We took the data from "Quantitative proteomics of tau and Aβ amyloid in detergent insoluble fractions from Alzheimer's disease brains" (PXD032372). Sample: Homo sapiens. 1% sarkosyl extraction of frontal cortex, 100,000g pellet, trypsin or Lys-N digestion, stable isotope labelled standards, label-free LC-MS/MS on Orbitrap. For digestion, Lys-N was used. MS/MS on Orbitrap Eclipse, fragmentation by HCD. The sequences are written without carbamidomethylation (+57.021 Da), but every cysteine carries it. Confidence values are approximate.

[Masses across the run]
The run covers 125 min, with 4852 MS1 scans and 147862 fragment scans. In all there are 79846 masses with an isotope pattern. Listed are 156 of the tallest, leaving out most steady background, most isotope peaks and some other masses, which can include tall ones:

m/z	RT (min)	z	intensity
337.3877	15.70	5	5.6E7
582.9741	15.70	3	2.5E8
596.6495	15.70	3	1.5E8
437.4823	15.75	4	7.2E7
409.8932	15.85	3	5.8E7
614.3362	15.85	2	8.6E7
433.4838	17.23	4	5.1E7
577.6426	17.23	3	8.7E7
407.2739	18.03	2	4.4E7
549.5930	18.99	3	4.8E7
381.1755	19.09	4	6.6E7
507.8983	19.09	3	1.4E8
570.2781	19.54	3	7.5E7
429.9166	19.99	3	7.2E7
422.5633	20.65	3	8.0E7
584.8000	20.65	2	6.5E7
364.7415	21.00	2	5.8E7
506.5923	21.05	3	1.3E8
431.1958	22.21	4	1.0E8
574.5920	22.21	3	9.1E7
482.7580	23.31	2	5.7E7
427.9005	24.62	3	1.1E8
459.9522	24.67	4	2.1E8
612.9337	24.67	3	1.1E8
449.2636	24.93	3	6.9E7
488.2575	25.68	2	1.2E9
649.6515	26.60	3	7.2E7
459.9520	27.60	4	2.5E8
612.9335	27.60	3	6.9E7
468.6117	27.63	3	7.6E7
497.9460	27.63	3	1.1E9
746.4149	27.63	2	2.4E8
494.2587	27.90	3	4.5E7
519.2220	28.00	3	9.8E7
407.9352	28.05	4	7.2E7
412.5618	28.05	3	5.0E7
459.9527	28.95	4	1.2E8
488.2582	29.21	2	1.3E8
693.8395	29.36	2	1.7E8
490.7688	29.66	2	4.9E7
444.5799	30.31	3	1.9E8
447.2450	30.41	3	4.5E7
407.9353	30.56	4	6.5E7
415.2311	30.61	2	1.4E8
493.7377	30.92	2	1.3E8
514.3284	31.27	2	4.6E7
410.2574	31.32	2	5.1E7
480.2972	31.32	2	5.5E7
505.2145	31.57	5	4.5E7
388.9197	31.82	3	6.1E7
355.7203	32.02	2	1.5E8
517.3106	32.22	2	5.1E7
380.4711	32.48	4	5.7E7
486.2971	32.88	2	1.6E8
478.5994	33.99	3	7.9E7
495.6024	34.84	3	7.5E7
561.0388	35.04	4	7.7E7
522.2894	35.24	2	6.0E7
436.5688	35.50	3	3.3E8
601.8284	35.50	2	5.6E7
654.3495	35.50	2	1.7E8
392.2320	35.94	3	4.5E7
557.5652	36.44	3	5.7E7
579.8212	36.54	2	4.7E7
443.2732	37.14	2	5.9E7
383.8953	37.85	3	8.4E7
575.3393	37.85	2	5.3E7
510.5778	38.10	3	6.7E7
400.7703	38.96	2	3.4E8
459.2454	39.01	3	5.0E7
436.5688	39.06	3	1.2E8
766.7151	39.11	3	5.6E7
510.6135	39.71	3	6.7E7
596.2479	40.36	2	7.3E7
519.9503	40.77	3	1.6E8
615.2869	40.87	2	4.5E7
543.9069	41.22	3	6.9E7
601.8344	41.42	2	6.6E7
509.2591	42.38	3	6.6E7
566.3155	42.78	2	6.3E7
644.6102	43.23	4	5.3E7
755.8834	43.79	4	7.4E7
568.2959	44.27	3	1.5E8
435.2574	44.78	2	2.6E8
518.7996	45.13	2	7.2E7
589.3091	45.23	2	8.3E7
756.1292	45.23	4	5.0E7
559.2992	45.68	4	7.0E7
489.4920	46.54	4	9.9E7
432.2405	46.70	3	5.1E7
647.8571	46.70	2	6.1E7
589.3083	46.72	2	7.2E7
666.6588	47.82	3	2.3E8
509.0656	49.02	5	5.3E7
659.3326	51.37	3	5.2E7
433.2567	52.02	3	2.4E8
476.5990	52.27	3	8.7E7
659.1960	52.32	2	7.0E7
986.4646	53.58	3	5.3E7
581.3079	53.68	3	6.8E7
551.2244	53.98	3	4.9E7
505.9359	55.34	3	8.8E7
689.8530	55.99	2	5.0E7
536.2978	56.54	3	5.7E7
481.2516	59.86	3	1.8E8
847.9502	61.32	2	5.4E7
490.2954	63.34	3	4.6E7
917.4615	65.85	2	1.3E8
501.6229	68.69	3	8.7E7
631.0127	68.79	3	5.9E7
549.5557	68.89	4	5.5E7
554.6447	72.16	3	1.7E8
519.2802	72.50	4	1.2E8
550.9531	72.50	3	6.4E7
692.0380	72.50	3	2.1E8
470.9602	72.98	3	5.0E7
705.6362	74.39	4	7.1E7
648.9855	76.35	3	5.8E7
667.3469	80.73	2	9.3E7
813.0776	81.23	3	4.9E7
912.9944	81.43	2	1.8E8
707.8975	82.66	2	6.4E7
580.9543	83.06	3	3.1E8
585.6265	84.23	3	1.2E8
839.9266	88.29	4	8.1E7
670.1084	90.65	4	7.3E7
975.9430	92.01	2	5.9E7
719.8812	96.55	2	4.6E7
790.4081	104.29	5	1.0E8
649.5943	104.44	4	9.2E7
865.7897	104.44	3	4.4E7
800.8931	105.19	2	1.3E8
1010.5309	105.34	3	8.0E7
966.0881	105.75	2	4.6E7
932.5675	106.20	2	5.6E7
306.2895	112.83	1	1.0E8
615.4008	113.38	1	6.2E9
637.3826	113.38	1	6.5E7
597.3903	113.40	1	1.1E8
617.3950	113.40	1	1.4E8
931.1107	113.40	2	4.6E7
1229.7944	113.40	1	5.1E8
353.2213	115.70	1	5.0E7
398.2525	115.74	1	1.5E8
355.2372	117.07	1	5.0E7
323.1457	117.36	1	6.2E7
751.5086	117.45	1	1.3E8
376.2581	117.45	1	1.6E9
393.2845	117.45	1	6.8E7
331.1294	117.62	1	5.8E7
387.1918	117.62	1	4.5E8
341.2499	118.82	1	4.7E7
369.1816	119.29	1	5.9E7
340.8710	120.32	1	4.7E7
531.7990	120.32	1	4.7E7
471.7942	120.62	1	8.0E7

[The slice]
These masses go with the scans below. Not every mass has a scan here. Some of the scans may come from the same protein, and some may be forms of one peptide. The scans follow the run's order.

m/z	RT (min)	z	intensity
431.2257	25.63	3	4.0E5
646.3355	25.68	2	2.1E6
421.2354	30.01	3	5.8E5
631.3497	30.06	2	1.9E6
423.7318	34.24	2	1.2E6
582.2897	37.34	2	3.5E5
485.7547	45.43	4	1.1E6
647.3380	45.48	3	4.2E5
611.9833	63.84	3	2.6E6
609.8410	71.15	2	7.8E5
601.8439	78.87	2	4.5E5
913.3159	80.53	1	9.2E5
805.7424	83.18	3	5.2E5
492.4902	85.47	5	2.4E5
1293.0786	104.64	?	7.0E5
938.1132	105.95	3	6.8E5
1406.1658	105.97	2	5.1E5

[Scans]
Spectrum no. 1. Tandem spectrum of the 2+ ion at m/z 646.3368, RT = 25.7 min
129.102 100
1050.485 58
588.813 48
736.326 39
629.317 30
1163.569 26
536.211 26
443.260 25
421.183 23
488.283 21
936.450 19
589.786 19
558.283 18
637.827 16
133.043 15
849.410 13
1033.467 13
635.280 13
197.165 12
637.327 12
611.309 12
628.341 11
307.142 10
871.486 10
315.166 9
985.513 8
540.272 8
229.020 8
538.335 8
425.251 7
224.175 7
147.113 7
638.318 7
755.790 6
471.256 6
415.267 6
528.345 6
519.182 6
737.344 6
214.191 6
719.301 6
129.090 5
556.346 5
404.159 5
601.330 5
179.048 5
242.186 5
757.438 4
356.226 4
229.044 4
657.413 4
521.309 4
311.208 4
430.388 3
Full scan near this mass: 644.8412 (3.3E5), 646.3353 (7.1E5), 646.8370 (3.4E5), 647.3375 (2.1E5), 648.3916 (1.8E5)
Marked peaks:
  147.113 y1+
  307.142 y2+
  421.183 y3+
  536.211 y4+
  635.280 y5+
  736.326 y6+
  849.410 y7+
  936.450 y8+
  1050.485 y9+
  1163.569 y10+
  242.186 b2+
  356.226 b3+
  443.260 b4+
  556.346 b5+
  871.486 b8+
  129.102 y1-H2O+
  404.159 y3-NH3+
  519.182 y4-NH3+
  719.301 y6-NH3+
  1033.467 y9-NH3+
  224.175 b2-H2O+
  425.251 b4-H2O+
  538.335 b5-H2O+
  214.191 a2+
  415.267 a4+
  528.345 a5+
  637.327 precursor-H2O++
  637.827 precursor-NH3++
  315.166 internal INS
  133.043 immonium C(cam)
Sequence: KINSITVDNCK, 0.99
From: Adenylyl cyclase-associated protein 1 (CAP1, Q01518)

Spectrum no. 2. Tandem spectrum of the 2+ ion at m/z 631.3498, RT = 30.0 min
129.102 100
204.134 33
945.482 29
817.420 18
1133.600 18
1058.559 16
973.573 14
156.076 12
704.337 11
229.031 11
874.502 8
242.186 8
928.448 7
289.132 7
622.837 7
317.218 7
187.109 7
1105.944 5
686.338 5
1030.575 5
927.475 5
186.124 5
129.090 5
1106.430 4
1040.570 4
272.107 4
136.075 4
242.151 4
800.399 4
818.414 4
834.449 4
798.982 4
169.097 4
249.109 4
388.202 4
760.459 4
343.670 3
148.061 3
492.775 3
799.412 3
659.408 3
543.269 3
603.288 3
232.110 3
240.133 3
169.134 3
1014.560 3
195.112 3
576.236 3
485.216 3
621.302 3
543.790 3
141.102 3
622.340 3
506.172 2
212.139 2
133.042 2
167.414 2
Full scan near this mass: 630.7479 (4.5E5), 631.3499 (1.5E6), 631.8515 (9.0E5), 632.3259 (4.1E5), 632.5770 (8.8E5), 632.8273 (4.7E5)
Marked peaks:
  204.134 y2+
  317.218 y3+
  659.408 y6+
  760.459 y7+
  874.502 y8+
  973.573 y9+
  1133.600 y10+
  289.132 b2+
  388.202 b3+
  603.288 b5+
  704.337 b6+
  817.420 b7+
  945.482 b8+
  1058.559 b9+
  186.124 y2-H2O+
  187.109 y2-NH3+
  272.107 b2-NH3+
  485.216 b4-NH3+
  686.338 b6-H2O+
  343.670 b6-H2O++
  799.412 b7-H2O+
  800.399 b7-NH3+
  927.475 b8-H2O+
  928.448 b8-NH3+
  1040.570 b9-H2O+
  1030.575 a9+
  622.340 precursor-H2O++
  622.837 precursor-NH3++
  242.151 internal LQ
  242.186 internal IK
  133.042 immonium C(cam)
Sequence: KCVNTTLQIKG, 0.99
From: Adenylyl cyclase-associated protein 1 (CAP1, Q01518)

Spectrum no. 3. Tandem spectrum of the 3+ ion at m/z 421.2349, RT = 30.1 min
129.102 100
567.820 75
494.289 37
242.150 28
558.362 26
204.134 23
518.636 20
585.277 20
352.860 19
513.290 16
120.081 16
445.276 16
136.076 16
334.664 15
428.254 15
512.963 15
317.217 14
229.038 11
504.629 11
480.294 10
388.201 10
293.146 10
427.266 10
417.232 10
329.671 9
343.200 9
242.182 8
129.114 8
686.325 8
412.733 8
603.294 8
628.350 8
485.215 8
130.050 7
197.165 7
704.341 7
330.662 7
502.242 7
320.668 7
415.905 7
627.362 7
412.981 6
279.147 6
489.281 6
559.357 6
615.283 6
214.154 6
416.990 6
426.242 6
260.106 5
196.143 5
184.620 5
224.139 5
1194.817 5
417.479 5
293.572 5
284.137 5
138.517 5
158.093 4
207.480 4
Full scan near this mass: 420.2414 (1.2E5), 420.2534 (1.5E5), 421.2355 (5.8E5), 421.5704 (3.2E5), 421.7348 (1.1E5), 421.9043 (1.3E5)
The same neutral mass as scan 2, at another charge and at about the same time. The peaks in common include scan 2's b3+, b5+, b6+, y2+ and y3+.
Marked peaks:
  204.134 y2+
  317.217 y3+
  445.276 y4+
  558.362 y5+
  388.201 b3+
  502.242 b4+
  603.294 b5+
  704.341 b6+
  427.266 y4-H2O+
  428.254 y4-NH3+
  485.215 b4-NH3+
  585.277 b5-H2O+
  293.146 b5-H2O++
  686.325 b6-H2O+
Sequence: KCVNTTLQIKG, 0.99
From: Adenylyl cyclase-associated protein 1 (CAP1, Q01518)

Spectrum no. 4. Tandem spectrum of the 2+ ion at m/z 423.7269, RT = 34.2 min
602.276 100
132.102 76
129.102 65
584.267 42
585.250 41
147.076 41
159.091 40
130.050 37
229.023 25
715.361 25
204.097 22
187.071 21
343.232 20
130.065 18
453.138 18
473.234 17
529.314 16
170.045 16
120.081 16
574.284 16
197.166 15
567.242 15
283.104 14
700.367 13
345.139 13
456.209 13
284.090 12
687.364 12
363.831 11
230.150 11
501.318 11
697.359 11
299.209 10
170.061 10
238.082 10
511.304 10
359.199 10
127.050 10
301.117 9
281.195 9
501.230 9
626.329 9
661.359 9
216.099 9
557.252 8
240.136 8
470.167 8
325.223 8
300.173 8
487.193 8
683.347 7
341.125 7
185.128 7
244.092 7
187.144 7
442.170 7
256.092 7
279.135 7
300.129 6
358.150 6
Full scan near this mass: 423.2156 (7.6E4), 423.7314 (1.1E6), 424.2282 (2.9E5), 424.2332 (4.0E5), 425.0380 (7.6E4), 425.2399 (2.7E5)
Marked peaks:
  147.076 y1+
  204.097 y2+
  230.150 b2+
  343.232 b3+
  529.314 b4+
  700.367 b6+
  130.050 y1-NH3+
  187.071 y2-NH3+
  300.129 y3-H2O+
  301.117 y3-NH3+
  487.193 y4-NH3+
  325.223 b3-H2O+
  511.304 b4-H2O+
  626.329 b5-NH3+
  683.347 b6-NH3+
  501.318 a4+
  358.150 internal WNG
  159.091 immonium W
Sequence: KTLWNGQ, 0.90
From: Adenylyl cyclase-associated protein 1 (CAP1, Q01518)

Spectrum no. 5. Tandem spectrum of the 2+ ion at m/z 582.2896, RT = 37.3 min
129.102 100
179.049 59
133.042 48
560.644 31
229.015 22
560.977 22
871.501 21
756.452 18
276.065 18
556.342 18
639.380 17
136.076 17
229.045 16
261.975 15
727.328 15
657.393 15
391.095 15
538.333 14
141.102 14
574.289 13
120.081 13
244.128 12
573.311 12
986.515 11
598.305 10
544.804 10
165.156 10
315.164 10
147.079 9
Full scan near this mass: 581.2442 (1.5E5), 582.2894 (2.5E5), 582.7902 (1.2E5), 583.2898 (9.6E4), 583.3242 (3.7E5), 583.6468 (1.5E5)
Compared with scan 1, this peptide measures about 128.09 Da lighter. The peaks in common include scan 1's b5+ and b8+. Shifted by that mass: that scan's y2+ to 179.049 (y1+ here).
Marked peaks:
  179.049 y1+
  556.342 b5+
  657.393 b6+
  756.452 b7+
  871.501 b8+
  276.065 y2-NH3+
  391.095 y3-NH3+
  538.333 b5-H2O+
  639.380 b6-H2O+
  315.164 internal INS
  133.042 immonium C(cam)
Sequence: KINSITVDNC, 0.99
From: Adenylyl cyclase-associated protein 1 (CAP1, Q01518)

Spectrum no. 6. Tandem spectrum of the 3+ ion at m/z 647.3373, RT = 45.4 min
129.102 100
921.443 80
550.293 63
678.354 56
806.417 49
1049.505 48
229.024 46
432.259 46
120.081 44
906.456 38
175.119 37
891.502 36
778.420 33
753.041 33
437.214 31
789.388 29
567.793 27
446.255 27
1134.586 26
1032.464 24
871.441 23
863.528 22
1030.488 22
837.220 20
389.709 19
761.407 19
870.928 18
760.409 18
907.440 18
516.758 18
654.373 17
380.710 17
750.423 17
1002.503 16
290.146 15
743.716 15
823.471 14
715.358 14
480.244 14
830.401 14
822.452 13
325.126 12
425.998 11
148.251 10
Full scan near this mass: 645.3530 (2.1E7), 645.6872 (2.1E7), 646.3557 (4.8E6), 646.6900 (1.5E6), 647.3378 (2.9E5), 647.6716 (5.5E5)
Marked peaks:
  175.119 y1+
  290.146 y2+
  437.214 y3+
  550.293 y4+
  678.354 y5+
  806.417 y6+
  921.443 y7+
  1049.505 y8+
  870.928 y14++
  906.456 y15++
  778.420 b7+
  389.709 b7++
  891.502 b8+
  446.255 b8++
  1134.586 b10+
  567.793 b10++
  789.388 y6-NH3+
  1032.464 y8-NH3+
  760.409 b7-H2O+
  380.710 b7-H2O++
  750.423 a7+
  120.081 immonium F
Sequence: KAFRSSTIQDQQLFDR, 0.99
From: Actin-binding protein WASF1 (WASF1, Q92558)

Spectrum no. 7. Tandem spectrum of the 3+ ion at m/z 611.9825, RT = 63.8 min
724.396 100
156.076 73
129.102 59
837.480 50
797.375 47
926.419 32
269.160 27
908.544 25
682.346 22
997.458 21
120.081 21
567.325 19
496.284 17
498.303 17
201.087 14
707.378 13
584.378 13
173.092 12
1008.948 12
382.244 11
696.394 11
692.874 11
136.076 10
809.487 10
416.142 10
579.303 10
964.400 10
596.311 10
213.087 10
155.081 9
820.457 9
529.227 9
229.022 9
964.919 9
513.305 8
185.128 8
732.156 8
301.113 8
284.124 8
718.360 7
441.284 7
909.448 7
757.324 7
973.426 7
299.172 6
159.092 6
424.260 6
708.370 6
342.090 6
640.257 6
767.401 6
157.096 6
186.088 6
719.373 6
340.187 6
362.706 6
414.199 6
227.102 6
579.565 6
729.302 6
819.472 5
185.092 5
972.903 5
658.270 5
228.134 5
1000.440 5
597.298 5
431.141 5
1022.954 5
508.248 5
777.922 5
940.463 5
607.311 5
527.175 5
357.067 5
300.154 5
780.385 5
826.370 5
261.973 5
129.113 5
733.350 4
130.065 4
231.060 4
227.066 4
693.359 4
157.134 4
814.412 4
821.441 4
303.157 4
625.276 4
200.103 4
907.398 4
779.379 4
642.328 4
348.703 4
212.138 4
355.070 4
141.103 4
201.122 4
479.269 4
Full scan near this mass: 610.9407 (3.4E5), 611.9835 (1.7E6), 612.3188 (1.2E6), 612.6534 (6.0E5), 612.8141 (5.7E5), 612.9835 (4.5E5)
Marked peaks:
  156.076 y1+
  269.160 y2+
  382.244 y3+
  496.284 y4+
  567.325 y5+
  682.346 y6+
  797.375 y7+
  926.419 y8+
  997.458 y9+
  441.284 b4+
  498.303 b5+
  724.396 b7+
  362.706 b7++
  837.480 b8+
  424.260 b4-NH3+
  212.138 b4-H2O++
  707.378 b7-NH3+
  819.472 b8-H2O+
  820.457 b8-NH3+
  809.487 a8+
  155.081 internal GP
  157.134 internal LA-CO
  173.092 internal AE-CO
  185.128 internal LA
  186.088 internal QG
  200.103 internal AQ
  201.087 internal AE
  227.102 internal PE
  228.134 internal NL
  231.060 internal DD
  284.124 internal GPE
  299.172 internal ANL
  301.113 internal DAN
  340.187 internal PEL
  414.199 internal DANL
  416.142 internal DDAN
  431.141 internal AEDD
Sequence: KLAQGPELAEDDANLLH, 0.99
From: Actin-binding protein WASF1 (WASF1, Q92558)

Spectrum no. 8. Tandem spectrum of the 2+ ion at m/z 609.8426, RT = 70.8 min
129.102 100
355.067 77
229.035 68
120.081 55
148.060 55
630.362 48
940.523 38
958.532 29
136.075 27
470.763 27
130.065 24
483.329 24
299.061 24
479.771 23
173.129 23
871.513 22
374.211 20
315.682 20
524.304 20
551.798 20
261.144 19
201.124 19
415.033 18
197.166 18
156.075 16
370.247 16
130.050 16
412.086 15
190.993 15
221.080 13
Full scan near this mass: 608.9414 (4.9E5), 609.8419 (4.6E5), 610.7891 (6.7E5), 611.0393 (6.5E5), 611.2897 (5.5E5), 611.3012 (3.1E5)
Marked peaks:
  148.060 y1+
  261.144 y2+
  370.247 b3+
  483.329 b4+
  630.362 b5+
  315.682 b5++
  871.513 b7+
  958.532 b8+
  479.771 b8++
  130.050 y1-H2O+
  940.523 b8-H2O+
  470.763 b8-H2O++
  374.211 internal LLM[+15.9949]
Sequence: KQLLM[+15.9949]LQSLE, 0.99
From: AP-2 complex subunit sigma (AP2S1, P53680)

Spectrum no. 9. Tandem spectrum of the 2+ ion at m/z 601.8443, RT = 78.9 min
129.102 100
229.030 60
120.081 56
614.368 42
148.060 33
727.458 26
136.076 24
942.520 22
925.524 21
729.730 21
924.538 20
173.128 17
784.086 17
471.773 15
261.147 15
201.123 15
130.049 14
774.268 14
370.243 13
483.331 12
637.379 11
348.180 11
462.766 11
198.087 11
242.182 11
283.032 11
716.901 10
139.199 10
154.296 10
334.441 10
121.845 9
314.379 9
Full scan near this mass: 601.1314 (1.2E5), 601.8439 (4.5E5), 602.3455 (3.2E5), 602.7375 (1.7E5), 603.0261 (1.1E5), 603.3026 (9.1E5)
Relative to scan 8, the neutral mass is about 16.00 Da lighter. Shared peaks include that scan's b3+, b4+, y1+ and y2+. Moved by the same mass, divided by the ion's charge: scan 8's b5+ to 614.368, b8++ to 471.773.
Marked peaks:
  148.060 y1+
  261.147 y2+
  348.180 y3+
  370.243 b3+
  483.331 b4+
  614.368 b5+
  727.458 b6+
  471.773 b8++
  130.049 y1-H2O+
  924.538 b8-H2O+
  925.524 b8-NH3+
  462.766 b8-H2O++
Sequence: KQLLMLQSLE, 0.99
From: AP-2 complex subunit sigma (AP2S1, P53680)

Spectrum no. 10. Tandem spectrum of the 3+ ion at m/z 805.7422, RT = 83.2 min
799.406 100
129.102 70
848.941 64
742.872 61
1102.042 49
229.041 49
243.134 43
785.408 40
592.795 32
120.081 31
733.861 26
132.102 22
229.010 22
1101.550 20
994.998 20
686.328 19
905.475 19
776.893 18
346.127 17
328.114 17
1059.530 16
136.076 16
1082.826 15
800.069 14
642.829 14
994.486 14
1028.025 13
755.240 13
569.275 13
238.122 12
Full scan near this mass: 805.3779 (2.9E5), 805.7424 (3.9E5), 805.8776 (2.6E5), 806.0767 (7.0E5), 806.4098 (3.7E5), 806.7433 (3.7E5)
Marked peaks:
  132.102 y1+
  592.795 b9++
  742.872 b12++
  799.406 b13++
  848.941 b14++
  905.475 b15++
  243.134 y2-H2O+
  733.861 b12-H2O++
  800.069 precursor-NH3+++
  328.114 internal EDT-H2O
  346.127 internal EDT
Sequence: KWRVENQENVSNLVIEDTEL, 0.90
From: Adenylyl cyclase-associated protein 1 (CAP1, Q01518)

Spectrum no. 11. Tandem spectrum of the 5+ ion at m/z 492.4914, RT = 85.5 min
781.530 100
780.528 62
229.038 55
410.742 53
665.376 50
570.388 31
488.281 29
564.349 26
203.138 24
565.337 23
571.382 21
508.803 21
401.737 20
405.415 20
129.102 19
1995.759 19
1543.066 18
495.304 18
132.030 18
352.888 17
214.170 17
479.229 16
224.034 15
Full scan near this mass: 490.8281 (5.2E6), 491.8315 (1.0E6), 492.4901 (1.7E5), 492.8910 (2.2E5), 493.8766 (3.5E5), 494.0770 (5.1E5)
Marked peaks:
  488.281 y4+
  352.888 y9+++
  564.349 y10++
  665.376 y12++
  410.742 b7++
  508.803 b9++
  401.737 b7-H2O++
Sequence: KRHPSTLPVISDARSVLLEAIR, 0.90
From: Actin-binding protein WASF1 (WASF1, Q92558)

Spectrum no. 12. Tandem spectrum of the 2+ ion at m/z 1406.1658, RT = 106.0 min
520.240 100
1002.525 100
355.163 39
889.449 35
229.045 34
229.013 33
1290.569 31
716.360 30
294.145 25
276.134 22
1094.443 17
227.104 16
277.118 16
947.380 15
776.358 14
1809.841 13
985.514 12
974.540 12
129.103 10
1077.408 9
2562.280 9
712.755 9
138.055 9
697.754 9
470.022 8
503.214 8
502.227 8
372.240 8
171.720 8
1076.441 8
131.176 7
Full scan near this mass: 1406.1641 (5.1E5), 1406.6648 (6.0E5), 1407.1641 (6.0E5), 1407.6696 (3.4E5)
Marked peaks:
  294.145 y2+
  520.240 y4+
  716.360 y6+
  776.358 b7+
  889.449 b8+
  1002.525 b9+
  276.134 y2-H2O+
  277.118 y2-NH3+
  502.227 y4-H2O+
  503.214 y4-NH3+
  227.104 internal PE
  355.163 internal PEQ
Sequence: KSSEMNVLIPTEGGDFNEFPVPEQF, 0.90
From: Adenylyl cyclase-associated protein 1 (CAP1, Q01518)

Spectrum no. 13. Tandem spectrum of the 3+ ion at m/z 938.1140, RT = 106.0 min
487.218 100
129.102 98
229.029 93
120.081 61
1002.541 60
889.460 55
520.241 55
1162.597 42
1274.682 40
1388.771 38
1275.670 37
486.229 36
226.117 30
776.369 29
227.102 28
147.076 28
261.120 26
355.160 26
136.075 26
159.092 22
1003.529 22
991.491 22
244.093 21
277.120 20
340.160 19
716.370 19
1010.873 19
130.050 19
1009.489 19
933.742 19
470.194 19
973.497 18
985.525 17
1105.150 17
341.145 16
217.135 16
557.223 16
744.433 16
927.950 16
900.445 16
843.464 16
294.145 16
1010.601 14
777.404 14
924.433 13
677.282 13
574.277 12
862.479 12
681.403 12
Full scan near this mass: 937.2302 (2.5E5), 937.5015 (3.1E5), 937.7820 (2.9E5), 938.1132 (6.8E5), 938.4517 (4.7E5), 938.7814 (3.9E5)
Marked peaks:
  294.145 y2+
  520.241 y4+
  716.370 y6+
  677.282 b6+
  776.369 b7+
  889.460 b8+
  1002.541 b9+
  277.120 y2-NH3+
  985.525 b9-NH3+
  244.093 internal EGG
  557.223 internal PTEGGD
  120.081 immonium F
Sequence: KSSEMNVLIPTEGGDFNEFPVPEQF with an M+1 precursor, 0.90
From: Adenylyl cyclase-associated protein 1 (CAP1, Q01518)

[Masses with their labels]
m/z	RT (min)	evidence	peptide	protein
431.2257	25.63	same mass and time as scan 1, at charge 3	KINSITVDNCK	CAP1
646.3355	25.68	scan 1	KINSITVDNCK	CAP1
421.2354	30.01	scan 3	KCVNTTLQIKG	CAP1
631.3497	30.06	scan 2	KCVNTTLQIKG	CAP1
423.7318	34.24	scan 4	KTLWNGQ	CAP1
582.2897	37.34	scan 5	KINSITVDNC	CAP1
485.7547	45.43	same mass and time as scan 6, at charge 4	KAFRSSTIQDQQLFDR	WASF1
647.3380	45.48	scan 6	KAFRSSTIQDQQLFDR	WASF1
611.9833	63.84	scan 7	KLAQGPELAEDDANLLH	WASF1
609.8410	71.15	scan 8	KQLLM[+15.9949]LQSLE	AP2S1
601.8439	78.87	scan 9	KQLLMLQSLE	AP2S1
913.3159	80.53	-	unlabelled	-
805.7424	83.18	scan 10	KWRVENQENVSNLVIEDTEL	CAP1
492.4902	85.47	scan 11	KRHPSTLPVISDARSVLLEAIR	WASF1
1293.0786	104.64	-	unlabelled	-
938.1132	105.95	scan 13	KSSEMNVLIPTEGGDFNEFPVPEQF with an M+1 precursor	CAP1
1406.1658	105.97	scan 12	KSSEMNVLIPTEGGDFNEFPVPEQF	CAP1

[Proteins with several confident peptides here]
- Scans 1, 2, 3, 4, 5, 10, 12 and 13: 6 peptides of Adenylyl cyclase-associated protein 1 (CAP1, Q01518). These scans cover residues 328-347, 355-376 and 433-464 of its 475 residues.
- Scans 6, 7 and 11: 3 peptides of Actin-binding protein WASF1 (WASF1, Q92558). These scans cover residues 99-114, 206-222 and 485-506 of its 559 residues.